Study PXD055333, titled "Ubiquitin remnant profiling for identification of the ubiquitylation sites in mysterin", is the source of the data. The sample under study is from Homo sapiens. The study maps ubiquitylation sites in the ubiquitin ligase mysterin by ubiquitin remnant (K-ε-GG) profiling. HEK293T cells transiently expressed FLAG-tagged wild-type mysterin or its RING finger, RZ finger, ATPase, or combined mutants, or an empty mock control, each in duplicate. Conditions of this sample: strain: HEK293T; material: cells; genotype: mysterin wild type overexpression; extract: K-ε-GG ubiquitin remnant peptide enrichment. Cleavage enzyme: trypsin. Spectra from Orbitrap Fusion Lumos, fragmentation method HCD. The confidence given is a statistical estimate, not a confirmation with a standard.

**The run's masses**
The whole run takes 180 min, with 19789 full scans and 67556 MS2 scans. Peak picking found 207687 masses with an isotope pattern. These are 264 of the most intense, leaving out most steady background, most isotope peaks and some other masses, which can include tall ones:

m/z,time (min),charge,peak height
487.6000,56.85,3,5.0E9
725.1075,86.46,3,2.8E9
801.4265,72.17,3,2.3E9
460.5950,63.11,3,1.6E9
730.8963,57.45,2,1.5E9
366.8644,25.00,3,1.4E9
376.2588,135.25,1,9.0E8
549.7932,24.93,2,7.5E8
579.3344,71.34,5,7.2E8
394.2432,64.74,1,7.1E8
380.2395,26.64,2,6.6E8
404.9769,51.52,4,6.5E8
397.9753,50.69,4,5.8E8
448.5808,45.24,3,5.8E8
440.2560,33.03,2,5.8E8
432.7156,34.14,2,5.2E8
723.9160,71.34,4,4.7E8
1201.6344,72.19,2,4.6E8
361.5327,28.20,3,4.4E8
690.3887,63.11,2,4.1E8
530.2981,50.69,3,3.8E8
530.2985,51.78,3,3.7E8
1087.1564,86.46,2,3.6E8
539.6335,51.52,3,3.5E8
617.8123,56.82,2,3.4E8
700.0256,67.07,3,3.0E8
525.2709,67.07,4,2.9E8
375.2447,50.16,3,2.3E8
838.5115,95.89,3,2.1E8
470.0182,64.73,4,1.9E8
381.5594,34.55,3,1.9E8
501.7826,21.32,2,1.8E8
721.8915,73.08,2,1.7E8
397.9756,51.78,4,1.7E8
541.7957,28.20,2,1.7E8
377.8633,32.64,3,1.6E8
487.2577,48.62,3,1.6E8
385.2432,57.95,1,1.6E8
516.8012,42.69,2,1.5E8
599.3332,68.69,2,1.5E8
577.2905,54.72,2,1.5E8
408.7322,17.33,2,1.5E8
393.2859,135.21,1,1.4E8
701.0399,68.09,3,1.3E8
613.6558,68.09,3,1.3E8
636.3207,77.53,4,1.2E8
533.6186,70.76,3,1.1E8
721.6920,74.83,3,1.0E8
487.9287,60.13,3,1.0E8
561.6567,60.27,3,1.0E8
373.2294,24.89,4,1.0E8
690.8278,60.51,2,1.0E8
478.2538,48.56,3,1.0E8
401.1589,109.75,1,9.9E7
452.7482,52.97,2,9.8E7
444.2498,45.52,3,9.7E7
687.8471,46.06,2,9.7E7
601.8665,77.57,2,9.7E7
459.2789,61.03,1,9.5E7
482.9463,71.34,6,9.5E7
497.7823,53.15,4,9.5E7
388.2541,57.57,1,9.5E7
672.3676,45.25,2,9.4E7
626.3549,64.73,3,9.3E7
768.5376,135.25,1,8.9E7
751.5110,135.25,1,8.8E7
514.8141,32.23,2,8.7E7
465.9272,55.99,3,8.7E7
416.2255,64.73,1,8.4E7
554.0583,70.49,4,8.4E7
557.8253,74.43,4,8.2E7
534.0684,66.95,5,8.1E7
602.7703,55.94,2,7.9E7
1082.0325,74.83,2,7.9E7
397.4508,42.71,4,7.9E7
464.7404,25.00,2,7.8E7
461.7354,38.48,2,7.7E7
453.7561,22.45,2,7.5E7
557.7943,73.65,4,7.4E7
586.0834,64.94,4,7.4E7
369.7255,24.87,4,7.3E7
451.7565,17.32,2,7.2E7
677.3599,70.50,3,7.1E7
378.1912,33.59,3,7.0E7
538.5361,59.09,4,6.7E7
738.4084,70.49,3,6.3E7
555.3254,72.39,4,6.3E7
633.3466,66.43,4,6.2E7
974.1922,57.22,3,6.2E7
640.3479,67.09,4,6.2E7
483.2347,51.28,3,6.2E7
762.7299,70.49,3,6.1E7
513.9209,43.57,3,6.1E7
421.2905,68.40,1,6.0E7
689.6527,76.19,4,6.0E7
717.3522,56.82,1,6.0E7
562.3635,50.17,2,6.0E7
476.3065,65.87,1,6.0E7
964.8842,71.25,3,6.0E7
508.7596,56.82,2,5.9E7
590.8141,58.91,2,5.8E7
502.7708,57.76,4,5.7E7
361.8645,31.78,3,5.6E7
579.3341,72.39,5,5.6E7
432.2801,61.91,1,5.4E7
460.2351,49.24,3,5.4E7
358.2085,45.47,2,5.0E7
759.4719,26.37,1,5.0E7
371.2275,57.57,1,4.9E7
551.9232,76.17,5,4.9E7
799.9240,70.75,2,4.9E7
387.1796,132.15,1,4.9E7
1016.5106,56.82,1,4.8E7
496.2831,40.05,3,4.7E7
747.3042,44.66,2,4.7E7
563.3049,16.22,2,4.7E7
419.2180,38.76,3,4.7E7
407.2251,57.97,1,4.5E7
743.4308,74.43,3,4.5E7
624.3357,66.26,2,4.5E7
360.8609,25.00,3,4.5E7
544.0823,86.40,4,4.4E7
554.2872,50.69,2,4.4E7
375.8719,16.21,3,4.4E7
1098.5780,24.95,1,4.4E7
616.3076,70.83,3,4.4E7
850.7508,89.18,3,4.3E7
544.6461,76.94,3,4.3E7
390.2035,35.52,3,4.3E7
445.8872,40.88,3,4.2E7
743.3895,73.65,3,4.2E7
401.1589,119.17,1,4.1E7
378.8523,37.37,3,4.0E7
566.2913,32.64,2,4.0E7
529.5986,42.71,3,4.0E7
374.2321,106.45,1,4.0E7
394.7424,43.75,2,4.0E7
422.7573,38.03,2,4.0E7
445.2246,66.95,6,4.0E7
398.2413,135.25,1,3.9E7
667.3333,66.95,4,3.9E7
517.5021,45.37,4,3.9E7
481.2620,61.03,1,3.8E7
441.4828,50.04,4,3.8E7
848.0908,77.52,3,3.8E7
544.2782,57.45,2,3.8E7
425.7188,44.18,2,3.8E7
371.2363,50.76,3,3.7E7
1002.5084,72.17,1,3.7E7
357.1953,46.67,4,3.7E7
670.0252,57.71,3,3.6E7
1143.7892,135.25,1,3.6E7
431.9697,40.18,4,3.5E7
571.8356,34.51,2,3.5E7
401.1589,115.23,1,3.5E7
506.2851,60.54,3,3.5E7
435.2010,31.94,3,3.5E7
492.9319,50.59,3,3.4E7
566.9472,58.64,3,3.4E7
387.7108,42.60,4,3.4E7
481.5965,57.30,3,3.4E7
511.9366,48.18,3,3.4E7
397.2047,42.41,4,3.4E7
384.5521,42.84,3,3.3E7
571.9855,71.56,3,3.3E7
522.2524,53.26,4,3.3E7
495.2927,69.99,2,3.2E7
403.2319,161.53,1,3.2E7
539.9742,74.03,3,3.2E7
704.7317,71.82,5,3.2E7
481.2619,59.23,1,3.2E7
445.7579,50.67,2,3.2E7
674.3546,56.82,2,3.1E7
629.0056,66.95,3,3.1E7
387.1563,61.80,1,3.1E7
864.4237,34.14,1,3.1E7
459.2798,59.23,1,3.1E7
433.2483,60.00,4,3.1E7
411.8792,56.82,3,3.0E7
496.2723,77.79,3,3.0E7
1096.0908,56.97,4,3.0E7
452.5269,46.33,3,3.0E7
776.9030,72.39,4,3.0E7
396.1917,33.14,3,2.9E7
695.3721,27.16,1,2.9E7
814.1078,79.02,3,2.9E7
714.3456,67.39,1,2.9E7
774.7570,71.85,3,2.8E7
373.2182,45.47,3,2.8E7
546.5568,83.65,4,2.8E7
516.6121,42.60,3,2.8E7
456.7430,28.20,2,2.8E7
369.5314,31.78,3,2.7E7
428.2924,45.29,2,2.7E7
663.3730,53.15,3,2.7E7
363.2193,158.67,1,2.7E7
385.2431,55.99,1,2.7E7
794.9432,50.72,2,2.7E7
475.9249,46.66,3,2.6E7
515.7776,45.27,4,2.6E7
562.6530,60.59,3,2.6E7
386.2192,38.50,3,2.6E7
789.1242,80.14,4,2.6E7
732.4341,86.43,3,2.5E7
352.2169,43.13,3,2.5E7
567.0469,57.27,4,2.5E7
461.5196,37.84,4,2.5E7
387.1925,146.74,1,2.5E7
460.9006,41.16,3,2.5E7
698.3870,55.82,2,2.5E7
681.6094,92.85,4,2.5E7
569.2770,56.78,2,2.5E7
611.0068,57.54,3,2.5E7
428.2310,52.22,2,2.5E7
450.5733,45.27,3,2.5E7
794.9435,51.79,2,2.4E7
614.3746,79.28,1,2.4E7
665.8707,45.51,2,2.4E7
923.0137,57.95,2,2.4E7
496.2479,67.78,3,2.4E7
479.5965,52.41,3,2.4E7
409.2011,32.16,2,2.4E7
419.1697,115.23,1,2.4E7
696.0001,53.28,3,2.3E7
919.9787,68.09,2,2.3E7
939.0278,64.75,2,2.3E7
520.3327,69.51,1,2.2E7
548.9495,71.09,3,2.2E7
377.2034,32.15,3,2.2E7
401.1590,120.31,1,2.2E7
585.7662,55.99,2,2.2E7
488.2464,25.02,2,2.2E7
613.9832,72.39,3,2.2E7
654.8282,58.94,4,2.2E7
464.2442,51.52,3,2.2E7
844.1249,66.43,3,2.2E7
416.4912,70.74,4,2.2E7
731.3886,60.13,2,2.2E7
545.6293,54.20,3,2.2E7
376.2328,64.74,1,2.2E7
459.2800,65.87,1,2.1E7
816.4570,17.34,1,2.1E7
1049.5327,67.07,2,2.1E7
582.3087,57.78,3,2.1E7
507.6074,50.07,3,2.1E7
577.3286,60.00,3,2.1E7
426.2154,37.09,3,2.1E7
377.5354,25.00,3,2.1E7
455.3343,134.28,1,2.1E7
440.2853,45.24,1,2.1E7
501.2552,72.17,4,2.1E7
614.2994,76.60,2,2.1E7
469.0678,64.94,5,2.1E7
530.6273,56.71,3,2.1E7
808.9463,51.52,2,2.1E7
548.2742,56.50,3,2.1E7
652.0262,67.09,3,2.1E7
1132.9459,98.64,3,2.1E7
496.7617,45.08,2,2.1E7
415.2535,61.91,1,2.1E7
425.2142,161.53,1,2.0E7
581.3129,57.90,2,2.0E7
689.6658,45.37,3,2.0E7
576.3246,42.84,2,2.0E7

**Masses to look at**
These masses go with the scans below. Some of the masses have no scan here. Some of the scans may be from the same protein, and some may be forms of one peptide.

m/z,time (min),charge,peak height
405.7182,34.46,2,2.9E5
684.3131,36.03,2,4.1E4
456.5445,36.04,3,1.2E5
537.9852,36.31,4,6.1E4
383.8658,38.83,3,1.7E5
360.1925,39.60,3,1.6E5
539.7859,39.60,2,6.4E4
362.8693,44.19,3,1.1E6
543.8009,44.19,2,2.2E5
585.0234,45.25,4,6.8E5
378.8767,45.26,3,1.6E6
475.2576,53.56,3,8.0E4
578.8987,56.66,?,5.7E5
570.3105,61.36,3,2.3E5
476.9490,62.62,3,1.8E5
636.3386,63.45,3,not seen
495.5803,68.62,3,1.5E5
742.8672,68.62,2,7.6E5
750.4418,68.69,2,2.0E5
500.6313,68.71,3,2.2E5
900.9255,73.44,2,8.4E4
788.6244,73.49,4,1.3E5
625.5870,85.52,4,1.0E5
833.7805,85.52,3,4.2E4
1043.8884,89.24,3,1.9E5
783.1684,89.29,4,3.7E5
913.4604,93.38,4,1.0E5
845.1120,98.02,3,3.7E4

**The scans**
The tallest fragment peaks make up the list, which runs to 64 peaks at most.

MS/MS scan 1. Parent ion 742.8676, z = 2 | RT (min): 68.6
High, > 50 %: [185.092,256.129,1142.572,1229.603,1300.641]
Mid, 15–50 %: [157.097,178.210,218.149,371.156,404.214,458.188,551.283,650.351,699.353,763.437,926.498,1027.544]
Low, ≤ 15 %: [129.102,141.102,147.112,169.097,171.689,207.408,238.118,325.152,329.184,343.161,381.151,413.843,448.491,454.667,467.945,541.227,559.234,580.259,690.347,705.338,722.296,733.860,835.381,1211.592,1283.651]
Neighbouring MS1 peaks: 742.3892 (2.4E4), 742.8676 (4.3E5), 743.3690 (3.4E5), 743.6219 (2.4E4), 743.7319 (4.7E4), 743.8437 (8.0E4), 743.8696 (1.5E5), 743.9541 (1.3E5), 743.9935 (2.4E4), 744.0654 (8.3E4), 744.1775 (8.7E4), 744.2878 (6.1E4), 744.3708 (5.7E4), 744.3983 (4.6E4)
Assigned peaks: 147.112 [y1 +K]; 218.149 [y2 +A]; 404.214 [y4 +GE]; 551.283 [y5 +F]; 650.351 [y6 +V]; 763.437 [y7 +I]; 926.498 [y8 +Y]; 1027.544 [y9 +T]; 1142.572 [y10 +D]; 1229.603 [y11 +S]; 1300.641 [y12 +A]; 699.353 [y13++ +P]; 185.092 [b2 +SP]; 256.129 [b3 +A]; 343.161 [b4 +S]; 458.188 [b5 +D]; 559.234 [b6 +T]; 722.296 [b7 +Y]; 835.381 [b8 +I]; 129.102 [y1-H2O]; 329.184 [y3-H2O]; 1211.592 [y11-H2O]; 690.347 [y13-H2O++]; 238.118 [b3-H2O]; 325.152 [b4-H2O]; 541.227 [b6-H2O]; 157.097 [a2]; 733.860 [precursor-H2O++]; 141.102 [internal PA-CO]; 169.097 [internal PA]; 371.156 [internal PASD]
Candidate: SPASDTYIVFGEAK [almost certain]
Source protein: Nascent polypeptide-associated complex subunit alpha (NACA, Q13765)

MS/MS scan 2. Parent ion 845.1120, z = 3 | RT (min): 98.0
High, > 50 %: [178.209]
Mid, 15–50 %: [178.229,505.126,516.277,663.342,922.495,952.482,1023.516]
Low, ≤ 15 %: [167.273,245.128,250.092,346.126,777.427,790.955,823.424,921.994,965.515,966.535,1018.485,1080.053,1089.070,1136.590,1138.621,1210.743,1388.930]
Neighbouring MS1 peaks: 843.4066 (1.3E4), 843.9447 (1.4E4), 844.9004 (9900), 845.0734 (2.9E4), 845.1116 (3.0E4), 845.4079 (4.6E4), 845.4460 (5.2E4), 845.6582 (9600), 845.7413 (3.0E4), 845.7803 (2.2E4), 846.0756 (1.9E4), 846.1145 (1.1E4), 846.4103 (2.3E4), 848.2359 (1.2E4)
Assigned peaks: none
Candidate: no reliable match

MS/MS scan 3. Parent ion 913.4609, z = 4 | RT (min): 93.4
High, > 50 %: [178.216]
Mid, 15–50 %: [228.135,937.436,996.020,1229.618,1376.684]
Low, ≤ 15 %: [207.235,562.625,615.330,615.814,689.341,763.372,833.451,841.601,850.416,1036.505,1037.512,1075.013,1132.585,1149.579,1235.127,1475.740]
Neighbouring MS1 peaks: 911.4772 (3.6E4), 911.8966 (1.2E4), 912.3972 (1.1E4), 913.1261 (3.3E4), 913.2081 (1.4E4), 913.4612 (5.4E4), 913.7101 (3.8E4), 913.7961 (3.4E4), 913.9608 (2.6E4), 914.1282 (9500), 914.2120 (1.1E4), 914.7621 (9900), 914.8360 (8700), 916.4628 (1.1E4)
Assigned peaks: none
Candidate: unidentified

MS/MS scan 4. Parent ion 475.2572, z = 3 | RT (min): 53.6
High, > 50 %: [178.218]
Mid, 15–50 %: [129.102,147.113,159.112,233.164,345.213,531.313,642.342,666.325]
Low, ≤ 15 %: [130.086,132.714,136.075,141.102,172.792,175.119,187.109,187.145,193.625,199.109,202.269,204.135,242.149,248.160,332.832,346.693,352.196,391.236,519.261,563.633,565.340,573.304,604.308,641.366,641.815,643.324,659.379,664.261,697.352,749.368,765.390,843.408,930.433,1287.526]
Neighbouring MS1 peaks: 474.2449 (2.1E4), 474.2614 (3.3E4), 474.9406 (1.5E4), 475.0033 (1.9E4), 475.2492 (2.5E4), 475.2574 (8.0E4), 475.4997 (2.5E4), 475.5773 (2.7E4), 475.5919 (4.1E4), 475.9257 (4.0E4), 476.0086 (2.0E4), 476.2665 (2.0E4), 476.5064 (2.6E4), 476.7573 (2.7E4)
Assigned peaks: 147.113 [y1 +K]; 248.160 [y2 +T]; 345.213 [y3 +P]; 531.313 [y5 +SV]; 519.261 [b3 +FK[GG]E]; 666.325 [b4 +F]; 765.390 [b5 +V]; 129.102 [y1-H2O]; 130.086 [y1-NH3]; 641.366 [y6-H2O]; 642.342 [y6-NH3]
Candidate: FK[GG]EFVQSVPTK [almost certain]
Source protein: ADP-ribosylation factor-like protein 4D (ARL4D, P49703)

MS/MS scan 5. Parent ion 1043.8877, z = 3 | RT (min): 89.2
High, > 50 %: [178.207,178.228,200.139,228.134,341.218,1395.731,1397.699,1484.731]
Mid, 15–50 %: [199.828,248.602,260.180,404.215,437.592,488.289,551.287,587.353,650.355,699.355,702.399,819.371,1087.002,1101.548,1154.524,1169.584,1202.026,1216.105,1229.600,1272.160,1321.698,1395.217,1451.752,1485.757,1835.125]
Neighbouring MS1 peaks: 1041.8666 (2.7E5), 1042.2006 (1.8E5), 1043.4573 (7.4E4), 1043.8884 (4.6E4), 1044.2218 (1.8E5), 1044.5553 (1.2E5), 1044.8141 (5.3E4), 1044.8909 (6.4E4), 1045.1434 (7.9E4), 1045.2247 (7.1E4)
Relative to scan 1, the neutral mass is about 1644.92 Da heavier. Recurring here: scan 1's y4, y5, y6, y11 and y13++.
Assigned peaks: 404.215 [y4]; 551.287 [y5 +F]; 650.355 [y6 +V]; 1229.600 [y11]; 1397.699 [y13 +PA]; 699.355 [y13++]; 1484.731 [y14 +S]; 1272.160 [y22++]; 1321.698 [y23++ +V]; 1395.217 [y24++ +F]; 1451.752 [y25++ +L]; 228.134 [b2 +NI]; 341.218 [b3 +L]; 488.289 [b4 +F]; 587.353 [b5 +V]; 702.399 [b12++]; 200.139 [a2]; 1395.731 [y24++ isotope]
Candidate: NILFVITKPDVYK[GG]SPASDTYIVFGEAK [highly likely]; else NILFVITK[GG]PDVYKSPASDTYIVFGEAK [less likely]
These differ only in where the modification sits.
Source protein: Nascent polypeptide-associated complex subunit alpha (NACA, Q13765)

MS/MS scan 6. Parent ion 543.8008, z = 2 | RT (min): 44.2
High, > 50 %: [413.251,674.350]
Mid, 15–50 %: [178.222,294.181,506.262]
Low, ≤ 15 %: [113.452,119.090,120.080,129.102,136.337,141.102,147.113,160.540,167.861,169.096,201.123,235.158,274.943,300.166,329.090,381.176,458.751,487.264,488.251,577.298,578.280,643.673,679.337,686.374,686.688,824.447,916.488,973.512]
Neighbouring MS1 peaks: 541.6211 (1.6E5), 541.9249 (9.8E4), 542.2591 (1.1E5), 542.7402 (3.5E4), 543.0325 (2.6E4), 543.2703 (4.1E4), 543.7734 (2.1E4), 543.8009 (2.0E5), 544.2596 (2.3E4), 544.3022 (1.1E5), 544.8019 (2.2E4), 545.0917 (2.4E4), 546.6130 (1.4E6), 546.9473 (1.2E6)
Assigned peaks: 147.113 [y1 +K]; 294.181 [y2 +F]; 506.262 [y4 +PD]; 577.298 [y5 +A]; 674.350 [y6 +P]; 916.488 [y7 +K[GG]]; 458.751 [y7++]; 973.512 [y8 +G]; 487.264 [y8++]; 413.251 [b3 +IGK[GG]]; 129.102 [y1-H2O]; 488.251 [y4-H2O]; 141.102 [internal PA-CO]; 169.096 [internal PA]; 300.166 [internal GK[GG]]; 381.176 [internal PAPD]; 120.080 [Imm-F]
Candidate: IGK[GG]PAPDFK [almost certain]
Source protein: Peroxiredoxin-2 (PRDX2, P32119)

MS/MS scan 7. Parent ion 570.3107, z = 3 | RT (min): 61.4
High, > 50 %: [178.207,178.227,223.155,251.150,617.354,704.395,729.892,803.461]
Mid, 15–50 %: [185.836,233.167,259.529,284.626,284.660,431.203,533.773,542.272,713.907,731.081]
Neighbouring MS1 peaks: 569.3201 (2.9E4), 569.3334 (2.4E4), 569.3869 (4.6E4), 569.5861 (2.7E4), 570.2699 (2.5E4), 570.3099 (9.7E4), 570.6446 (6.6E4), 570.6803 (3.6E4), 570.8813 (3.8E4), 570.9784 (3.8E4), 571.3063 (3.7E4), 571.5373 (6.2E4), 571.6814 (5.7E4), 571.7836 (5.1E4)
Assigned peaks: 617.354 [y5]; 704.395 [y6 +S]; 803.461 [y7 +V]; 729.892 [y12++]; 251.150 [b2 +HL]; 223.155 [a2]
Candidate: HLPGVC[Carbamidomethyl]K[GG]VSTDLLR [highly likely]
Source protein: Serine/threonine-protein phosphatase PGAM5, mitochondrial (PGAM5, Q96HS1)

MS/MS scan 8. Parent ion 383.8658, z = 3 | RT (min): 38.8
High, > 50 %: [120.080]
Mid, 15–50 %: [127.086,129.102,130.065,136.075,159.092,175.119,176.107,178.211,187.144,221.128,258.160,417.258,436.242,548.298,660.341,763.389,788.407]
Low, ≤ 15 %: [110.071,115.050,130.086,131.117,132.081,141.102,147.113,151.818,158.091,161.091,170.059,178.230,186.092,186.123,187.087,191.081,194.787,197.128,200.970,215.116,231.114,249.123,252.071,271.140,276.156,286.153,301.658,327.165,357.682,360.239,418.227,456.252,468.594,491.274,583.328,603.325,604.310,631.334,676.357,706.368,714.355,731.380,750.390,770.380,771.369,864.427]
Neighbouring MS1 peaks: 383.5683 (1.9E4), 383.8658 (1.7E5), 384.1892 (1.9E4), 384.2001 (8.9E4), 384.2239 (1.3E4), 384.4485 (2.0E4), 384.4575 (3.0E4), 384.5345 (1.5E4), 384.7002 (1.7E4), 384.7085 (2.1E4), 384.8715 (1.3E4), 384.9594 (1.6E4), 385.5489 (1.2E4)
Assigned peaks: 175.119 [y1 +R]; 417.258 [y2 +K[GG]]; 548.298 [y3 +M]; 676.357 [y4 +Q]; 763.389 [y5 +S]; 286.153 [b2 +VW]; 158.091 [y1-NH3]; 258.160 [a2]; 159.092 [Imm-W]
Candidate: VWTSQMK[GG]R [almost certain]
Source protein: 6-phosphofructo-2-kinase/fructose-2,6-bisphosphatase 4 (PFKFB4, Q16877)

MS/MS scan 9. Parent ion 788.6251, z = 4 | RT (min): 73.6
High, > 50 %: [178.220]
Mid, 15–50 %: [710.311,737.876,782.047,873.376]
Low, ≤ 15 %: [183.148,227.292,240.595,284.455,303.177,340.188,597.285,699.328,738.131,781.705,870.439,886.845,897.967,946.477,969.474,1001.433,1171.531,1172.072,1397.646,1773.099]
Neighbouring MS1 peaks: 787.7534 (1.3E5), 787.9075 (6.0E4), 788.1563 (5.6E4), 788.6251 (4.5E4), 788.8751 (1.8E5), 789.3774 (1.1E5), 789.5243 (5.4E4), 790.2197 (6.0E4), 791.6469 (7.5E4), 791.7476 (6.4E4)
Assigned peaks: 303.177 [y3 +GAR]; 710.311 [y6 +YED]; 873.376 [y7 +Y]; 1001.433 [y8 +Q]; 1171.531 [y10 +AV]; 1397.646 [y12 +PE]; 699.328 [y12++]; 1172.072 [y19++]; 781.705 [y19+++]; 597.285 [b6]; 340.188 [internal PIE]; 782.047 [y19+++ isotope]
Candidate: EGAPIEPDPPVSHWK[GG]PEAVQYYEDGAR [highly likely]
Source protein: Serine/threonine-protein phosphatase PGAM5, mitochondrial (PGAM5, Q96HS1)

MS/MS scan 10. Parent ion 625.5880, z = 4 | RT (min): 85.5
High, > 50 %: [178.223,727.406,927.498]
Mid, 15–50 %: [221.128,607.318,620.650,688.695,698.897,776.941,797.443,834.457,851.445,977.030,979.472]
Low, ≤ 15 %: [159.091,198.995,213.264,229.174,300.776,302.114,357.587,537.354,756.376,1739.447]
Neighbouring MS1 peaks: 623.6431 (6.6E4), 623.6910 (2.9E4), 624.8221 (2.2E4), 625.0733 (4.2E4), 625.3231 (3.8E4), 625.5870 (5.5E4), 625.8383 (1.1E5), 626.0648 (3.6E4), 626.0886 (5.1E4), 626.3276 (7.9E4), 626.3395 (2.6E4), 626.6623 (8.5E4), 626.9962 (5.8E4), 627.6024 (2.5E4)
Assigned peaks: 698.897 [y10++]; 727.406 [y11++ +G]; 776.941 [y12++ +V]; 834.457 [y13++ +D]; 927.498 [y14++ +W]; 977.030 [y15++ +V]; 302.114 [internal WD]; 159.091 [Imm-W]
Candidate: GITFQVWDVGGQEK[GG]LRPLWR [highly likely]
Source protein: ADP-ribosylation factor-like protein 4D (ARL4D, P49703)

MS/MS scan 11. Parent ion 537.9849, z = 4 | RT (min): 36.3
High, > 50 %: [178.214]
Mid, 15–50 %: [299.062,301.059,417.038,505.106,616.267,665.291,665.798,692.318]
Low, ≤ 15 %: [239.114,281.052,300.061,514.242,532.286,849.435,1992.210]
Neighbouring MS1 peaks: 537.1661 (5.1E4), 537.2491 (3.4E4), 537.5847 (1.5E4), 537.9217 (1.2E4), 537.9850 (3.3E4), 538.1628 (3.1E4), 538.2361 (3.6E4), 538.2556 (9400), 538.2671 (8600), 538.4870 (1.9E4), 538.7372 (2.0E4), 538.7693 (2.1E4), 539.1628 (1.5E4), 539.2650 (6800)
Assigned peaks: 532.286 [y3 +DK[GG]R]; 692.318 [y4 +C[Carbamidomethyl]]; 239.114 [b2 +TH]; 616.267 [b10++]; 665.291 [b6-NH3]
Candidate: THTGERPYEC[Carbamidomethyl]PEC[Carbamidomethyl]DK[GG]R [highly likely]
Source protein: Zinc finger protein 771 (ZNF771, Q7L3S4)

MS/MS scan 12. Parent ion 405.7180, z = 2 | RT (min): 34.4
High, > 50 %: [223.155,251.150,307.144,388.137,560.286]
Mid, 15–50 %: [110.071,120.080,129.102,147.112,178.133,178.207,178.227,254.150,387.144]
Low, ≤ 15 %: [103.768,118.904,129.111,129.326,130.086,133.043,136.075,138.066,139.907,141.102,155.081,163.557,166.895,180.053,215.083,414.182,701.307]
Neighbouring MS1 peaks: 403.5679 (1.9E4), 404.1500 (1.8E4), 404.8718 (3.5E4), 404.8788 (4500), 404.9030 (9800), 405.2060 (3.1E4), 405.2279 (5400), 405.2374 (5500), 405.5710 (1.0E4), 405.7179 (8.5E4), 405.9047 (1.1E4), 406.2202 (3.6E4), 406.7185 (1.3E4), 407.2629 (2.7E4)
Assigned peaks: 147.112 [y1 +K]; 307.144 [y2 +C[Carbamidomethyl]]; 560.286 [y5 +PGV]; 251.150 [b2 +HL]; 129.102 [y1-H2O]; 130.086 [y1-NH3]; 223.155 [a2]; 155.081 [internal PG]; 254.150 [internal PGV]; 414.182 [internal PGVC[Carbamidomethyl]]; 110.071 [Imm-H]; 133.043 [Imm-C(cam)]
Candidate: HLPGVC[Carbamidomethyl]K [highly likely]
Source protein: Serine/threonine-protein phosphatase PGAM5, mitochondrial (PGAM5, Q96HS1)

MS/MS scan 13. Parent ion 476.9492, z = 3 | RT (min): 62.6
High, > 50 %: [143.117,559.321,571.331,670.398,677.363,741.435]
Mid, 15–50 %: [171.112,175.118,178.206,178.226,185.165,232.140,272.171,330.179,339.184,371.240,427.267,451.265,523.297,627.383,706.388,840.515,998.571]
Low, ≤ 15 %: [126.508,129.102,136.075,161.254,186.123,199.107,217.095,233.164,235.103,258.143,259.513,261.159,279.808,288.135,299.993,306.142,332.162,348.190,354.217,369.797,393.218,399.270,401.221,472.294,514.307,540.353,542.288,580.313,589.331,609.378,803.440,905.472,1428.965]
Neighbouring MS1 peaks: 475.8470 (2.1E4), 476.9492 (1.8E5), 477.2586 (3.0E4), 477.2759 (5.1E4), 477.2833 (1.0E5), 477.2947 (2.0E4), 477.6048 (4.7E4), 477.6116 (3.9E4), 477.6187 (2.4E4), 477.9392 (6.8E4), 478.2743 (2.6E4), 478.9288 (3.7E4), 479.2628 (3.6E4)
Assigned peaks: 175.118 [y1 +R]; 272.171 [y2 +P]; 514.307 [y3 +K[GG]]; 571.331 [y4 +G]; 670.398 [y5 +V]; 741.435 [y6 +A]; 998.571 [y9 +SAV]; 171.112 [b2 +AV]; 589.331 [b6]; 143.117 [a2]; 258.143 [internal SAV]; 288.135 [internal FSA-H2O]; 306.142 [internal FSA]; 330.179 [internal LFS-H2O]; 348.190 [internal LFS]
Candidate: AVLFSAVAVGK[GG]PR [almost certain]
Source protein: Serine/threonine-protein phosphatase PGAM5, mitochondrial (PGAM5, Q96HS1)

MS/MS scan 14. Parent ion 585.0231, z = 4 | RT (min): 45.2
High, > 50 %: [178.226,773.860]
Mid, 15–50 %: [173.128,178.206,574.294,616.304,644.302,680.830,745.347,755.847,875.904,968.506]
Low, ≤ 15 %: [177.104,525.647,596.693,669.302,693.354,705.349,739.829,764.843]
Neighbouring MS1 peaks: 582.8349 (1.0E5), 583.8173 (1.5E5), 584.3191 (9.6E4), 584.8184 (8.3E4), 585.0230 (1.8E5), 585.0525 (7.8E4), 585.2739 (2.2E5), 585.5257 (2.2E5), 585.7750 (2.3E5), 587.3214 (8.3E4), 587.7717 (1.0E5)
Assigned peaks: 574.294 [y5]; 616.304 [y11++]; 680.830 [y12++ +E]; 745.347 [y13++ +E]; 773.860 [y14++ +G]; 875.904 [y16++ +GF]; 644.302 [b5]; 739.829 [b12++]
Candidate: K[GG]DTQGFGEESREPSTGDNIR [highly likely]
Source protein: Small integral membrane protein 7 (SMIM7, Q9BQ49)

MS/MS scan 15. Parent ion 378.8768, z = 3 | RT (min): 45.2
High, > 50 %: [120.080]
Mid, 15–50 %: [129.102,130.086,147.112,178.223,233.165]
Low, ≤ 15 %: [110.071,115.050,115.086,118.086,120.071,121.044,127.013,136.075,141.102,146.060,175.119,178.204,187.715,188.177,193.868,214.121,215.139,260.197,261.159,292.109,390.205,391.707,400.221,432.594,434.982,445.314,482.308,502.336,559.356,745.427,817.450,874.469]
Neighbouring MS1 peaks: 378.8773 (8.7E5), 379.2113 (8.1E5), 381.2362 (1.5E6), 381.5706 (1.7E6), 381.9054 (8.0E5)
Assigned peaks: 147.112 [y1 +K]; 260.197 [y2 +I]; 502.336 [y3 +K[GG]]; 745.427 [y5 +EN]; 874.469 [y6 +E]; 261.159 [b2 +FL]; 390.205 [b3 +E]; 129.102 [y1-H2O]; 130.086 [y1-NH3]; 233.165 [a2]; 120.080 [Imm-F]
Candidate: FLEENK[GG]IK [more likely than not]
Source protein: Arfaptin-2 (ARFIP2, P53365), if the peptide is right

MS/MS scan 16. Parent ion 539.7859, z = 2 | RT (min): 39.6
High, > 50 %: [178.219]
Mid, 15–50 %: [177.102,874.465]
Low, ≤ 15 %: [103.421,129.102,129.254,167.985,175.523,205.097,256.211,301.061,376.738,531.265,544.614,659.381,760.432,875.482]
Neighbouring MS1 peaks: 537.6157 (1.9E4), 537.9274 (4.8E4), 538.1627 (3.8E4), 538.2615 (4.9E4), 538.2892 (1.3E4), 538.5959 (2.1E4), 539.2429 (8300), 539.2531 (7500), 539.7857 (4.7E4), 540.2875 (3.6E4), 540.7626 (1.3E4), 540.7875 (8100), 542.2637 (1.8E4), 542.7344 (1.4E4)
Assigned peaks: 659.381 [y4]; 760.432 [y5 +T]; 874.465 [y6 +N]; 205.097 [b2 +GF]; 177.102 [a2]; 531.265 [precursor-NH3++]
Candidate: GFNTEK[GG]IR [highly likely]
Source protein: ADP-ribosylation factor-like protein 4D (ARL4D, P49703)

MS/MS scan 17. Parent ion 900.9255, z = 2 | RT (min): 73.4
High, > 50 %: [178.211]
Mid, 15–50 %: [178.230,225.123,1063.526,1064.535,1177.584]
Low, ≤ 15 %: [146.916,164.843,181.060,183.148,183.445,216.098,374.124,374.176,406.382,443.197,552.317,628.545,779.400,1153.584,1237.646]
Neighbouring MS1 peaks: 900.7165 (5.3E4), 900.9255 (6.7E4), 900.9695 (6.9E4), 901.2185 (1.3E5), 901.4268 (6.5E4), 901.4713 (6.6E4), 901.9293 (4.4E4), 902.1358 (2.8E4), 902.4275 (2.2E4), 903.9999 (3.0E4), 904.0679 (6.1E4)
Assigned peaks: 779.400 [y6]; 1063.526 [y10]; 1177.584 [y11 +N]; 374.176 [b3 +[Acetyl]-SIM]; 225.123 [b2-H2O]; 443.197 [b4-H2O]; 1064.535 [y10 isotope]
Candidate: [Acetyl]-SIMSYNGGAVMAMK[GG]GK [highly likely]
Source protein: Proteasome subunit beta type-3 (PSMB3, P49720)

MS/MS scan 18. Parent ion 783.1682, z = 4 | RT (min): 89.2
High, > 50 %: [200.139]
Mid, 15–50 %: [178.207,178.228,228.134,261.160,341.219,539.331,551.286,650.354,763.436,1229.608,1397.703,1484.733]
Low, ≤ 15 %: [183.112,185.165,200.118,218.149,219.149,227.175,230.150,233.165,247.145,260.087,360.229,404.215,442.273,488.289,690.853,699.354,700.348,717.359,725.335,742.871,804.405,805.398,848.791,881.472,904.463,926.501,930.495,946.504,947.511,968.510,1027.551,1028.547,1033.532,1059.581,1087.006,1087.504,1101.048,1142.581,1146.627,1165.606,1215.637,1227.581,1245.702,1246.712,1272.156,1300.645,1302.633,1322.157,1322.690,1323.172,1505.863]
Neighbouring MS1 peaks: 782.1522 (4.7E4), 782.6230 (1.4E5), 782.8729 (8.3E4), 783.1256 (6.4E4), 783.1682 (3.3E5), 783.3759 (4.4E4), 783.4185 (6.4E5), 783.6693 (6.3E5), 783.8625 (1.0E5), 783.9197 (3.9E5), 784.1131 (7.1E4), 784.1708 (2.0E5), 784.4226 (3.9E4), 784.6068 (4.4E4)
The same neutral mass as scan 5, at another charge and at about the same time. Recurring here: scan 5's y4, y5, y6, y11, y13, y13++, y14 and y22++.
Assigned peaks: 218.149 [y2 +AK]; 404.215 [y4 +GE]; 551.286 [y5 +F]; 650.354 [y6 +V]; 763.436 [y7 +I]; 926.501 [y8 +Y]; 1027.551 [y9 +T]; 1142.581 [y10 +D]; 1229.608 [y11 +S]; 1300.645 [y12 +A]; 1397.703 [y13 +P]; 699.354 [y13++]; 1484.733 [y14 +S]; 742.871 [y14++]; 1101.048 [y19++]; 1272.156 [y22++ +ITK]; 881.472 [y23+++ +V]; 930.495 [y24+++ +F]; 228.134 [b2 +NI]; 341.219 [b3 +L]; 488.289 [b4 +F]; 200.139 [a2]; 219.149 [internal FV-CO]; 227.175 [internal IL]; 230.150 [internal TK]; 233.165 [internal LF-CO]; 247.145 [internal FV]; 261.160 [internal LF]; 360.229 [internal LFV]; 717.359 [internal PDVYK[GG]]; 1028.547 [y9 isotope]
Candidate: NILFVITKPDVYK[GG]SPASDTYIVFGEAK [highly likely]
Source protein: Nascent polypeptide-associated complex subunit alpha (NACA, Q13765)

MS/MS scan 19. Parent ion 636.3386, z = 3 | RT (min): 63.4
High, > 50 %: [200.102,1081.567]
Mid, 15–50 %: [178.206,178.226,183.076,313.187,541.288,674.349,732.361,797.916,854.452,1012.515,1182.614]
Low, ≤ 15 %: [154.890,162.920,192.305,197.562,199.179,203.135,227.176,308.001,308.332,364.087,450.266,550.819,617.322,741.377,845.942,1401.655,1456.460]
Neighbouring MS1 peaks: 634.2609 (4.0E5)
Assigned peaks: 450.266 [y4]; 1081.567 [y8]; 541.288 [y8++]; 1182.614 [y9 +T]; 741.377 [y13++]; 797.916 [y14++ +L]; 854.452 [y15++ +I]; 200.102 [b2 +AQ]; 313.187 [b3 +I]; 732.361 [y13-H2O++]; 845.942 [y15-NH3++]; 183.076 [b2-NH3]; 199.179 [internal IL-CO]; 227.176 [internal IL]
Candidate: AQILGGANTPYEK[GG]GVFK [more likely than not]; else AQILGGANTPYEKGVFK[GG] [less likely]
These differ only in where the modification sits.
Source protein: Ubiquitin-conjugating enzyme E2 T (UBE2T, Q9NPD8)

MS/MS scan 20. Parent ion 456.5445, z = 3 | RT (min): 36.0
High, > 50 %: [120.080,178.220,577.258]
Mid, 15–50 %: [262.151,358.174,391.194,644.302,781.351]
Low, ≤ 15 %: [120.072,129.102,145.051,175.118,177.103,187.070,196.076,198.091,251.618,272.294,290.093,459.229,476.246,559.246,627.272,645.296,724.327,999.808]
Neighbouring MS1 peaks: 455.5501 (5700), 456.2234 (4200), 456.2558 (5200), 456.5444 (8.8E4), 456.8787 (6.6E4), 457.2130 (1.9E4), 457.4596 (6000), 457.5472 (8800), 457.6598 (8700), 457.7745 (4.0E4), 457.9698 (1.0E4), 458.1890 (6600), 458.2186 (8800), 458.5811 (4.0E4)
Assigned peaks: 175.118 [y1 +R]; 262.151 [y2 +S]; 391.194 [y3 +E]; 577.258 [y5 +GE]; 724.327 [y6 +F]; 781.351 [y7 +G]; 358.174 [b2 +K[GG]D]; 459.229 [b3 +T]; 644.302 [b5 +QG]; 251.618 [y4-H2O++]; 559.246 [y5-H2O]; 627.272 [b5-NH3]; 187.070 [internal GE]; 120.080 [Imm-F]
Candidate: K[GG]DTQGFGEESR [almost certain]
Source protein: Small integral membrane protein 7 (SMIM7, Q9BQ49)

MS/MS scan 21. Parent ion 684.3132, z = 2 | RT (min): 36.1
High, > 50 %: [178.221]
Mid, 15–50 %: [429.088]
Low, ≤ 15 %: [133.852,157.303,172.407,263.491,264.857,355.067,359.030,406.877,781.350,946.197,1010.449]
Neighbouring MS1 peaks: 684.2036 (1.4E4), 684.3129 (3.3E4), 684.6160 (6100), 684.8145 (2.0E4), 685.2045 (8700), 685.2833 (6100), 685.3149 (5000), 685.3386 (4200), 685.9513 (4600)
Assigned peaks: 781.350 [y7]; 1010.449 [y9 +TQ]
Candidate: K[GG]DTQGFGEESR [about even]
Source protein: Small integral membrane protein 7 (SMIM7, Q9BQ49), if the peptide is right

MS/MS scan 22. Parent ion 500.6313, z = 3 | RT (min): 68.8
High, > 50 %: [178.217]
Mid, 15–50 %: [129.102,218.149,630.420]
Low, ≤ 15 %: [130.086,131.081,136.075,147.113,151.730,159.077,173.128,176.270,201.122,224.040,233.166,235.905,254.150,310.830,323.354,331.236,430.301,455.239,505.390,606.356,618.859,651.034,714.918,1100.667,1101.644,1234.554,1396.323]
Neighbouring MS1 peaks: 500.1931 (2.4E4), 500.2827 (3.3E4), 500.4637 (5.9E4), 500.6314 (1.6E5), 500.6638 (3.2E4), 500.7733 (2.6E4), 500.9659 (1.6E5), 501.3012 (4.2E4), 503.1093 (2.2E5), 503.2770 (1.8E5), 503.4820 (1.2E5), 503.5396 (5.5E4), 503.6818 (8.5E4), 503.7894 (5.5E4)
Assigned peaks: 147.113 [y1 +K]; 218.149 [y2 +A]; 331.236 [y3 +I]; 430.301 [y4 +V]; 630.420 [y6 +TV]; 1100.667 [y9 +DLK[GG]]; 714.918 [y12++ +SLQ]; 159.077 [b2 +AS]; 129.102 [y1-H2O]; 130.086 [y1-NH3]; 201.122 [y2-NH3]; 606.356 [y10-NH3++]; 254.150 [b3-H2O]; 131.081 [a2]
Candidate: ASLQDLK[GG]TVVIAK [almost certain]
Source protein: Nischarin (NISCH, Q9Y2I1)

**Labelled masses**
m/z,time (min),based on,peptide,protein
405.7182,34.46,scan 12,HLPGVC[Carbamidomethyl]K,PGAM5
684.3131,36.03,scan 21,K[GG]DTQGFGEESR (uncertain),"SMIM7, if the peptide is right"
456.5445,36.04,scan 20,K[GG]DTQGFGEESR,SMIM7
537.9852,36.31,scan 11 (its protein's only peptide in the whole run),THTGERPYEC[Carbamidomethyl]PEC[Carbamidomethyl]DK[GG]R,ZNF771 (rests on one peptide)
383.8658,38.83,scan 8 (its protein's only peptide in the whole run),VWTSQMK[GG]R,PFKFB4 (rests on one peptide)
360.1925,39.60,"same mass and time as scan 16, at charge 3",GFNTEK[GG]IR,ARL4D
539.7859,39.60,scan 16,GFNTEK[GG]IR,ARL4D
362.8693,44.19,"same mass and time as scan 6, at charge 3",IGK[GG]PAPDFK,PRDX2
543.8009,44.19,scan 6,IGK[GG]PAPDFK,PRDX2
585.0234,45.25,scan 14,K[GG]DTQGFGEESREPSTGDNIR,SMIM7
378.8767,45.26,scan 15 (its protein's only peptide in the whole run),FLEENK[GG]IK (uncertain),"ARFIP2, if the peptide is right (rests on one peptide)"
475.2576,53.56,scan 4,FK[GG]EFVQSVPTK,ARL4D
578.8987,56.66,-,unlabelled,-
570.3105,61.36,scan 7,HLPGVC[Carbamidomethyl]K[GG]VSTDLLR,PGAM5
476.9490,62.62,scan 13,AVLFSAVAVGK[GG]PR,PGAM5
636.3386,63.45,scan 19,AQILGGANTPYEK[GG]GVFK (site uncertain),UBE2T
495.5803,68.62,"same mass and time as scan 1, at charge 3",SPASDTYIVFGEAK,NACA
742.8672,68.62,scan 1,SPASDTYIVFGEAK,NACA
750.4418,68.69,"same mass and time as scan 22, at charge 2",ASLQDLK[GG]TVVIAK,NISCH
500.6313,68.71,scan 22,ASLQDLK[GG]TVVIAK,NISCH
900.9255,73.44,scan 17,[Acetyl]-SIMSYNGGAVMAMK[GG]GK,PSMB3
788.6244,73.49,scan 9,EGAPIEPDPPVSHWK[GG]PEAVQYYEDGAR,PGAM5
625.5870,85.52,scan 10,GITFQVWDVGGQEK[GG]LRPLWR,ARL4D
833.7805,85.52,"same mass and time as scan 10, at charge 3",GITFQVWDVGGQEK[GG]LRPLWR,ARL4D
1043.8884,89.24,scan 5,NILFVITKPDVYK[GG]SPASDTYIVFGEAK (site uncertain),NACA
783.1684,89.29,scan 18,NILFVITKPDVYK[GG]SPASDTYIVFGEAK,NACA
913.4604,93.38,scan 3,unlabelled,-
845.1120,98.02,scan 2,unlabelled,-

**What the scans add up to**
- Scans 1, 5 and 18: 2 peptides of Nascent polypeptide-associated complex subunit alpha (NACA, Q13765). These scans cover residues 101-127 of its 215 residues.
- Scans 4, 10 and 16: 3 peptides of ADP-ribosylation factor-like protein 4D (ARL4D, P49703). These scans cover residues 43-61 and 69-88 of its 201 residues.
- Scans 7, 9, 12 and 13: 4 peptides of Serine/threonine-protein phosphatase PGAM5, mitochondrial (PGAM5, Q96HS1). These scans cover residues 20-32 and 163-203 of its 289 residues.
- Scans 14 and 20: 2 peptides of Small integral membrane protein 7 (SMIM7, Q9BQ49). These scans cover residues 26-45 of its 75 residues. Scan 21 may belong here too.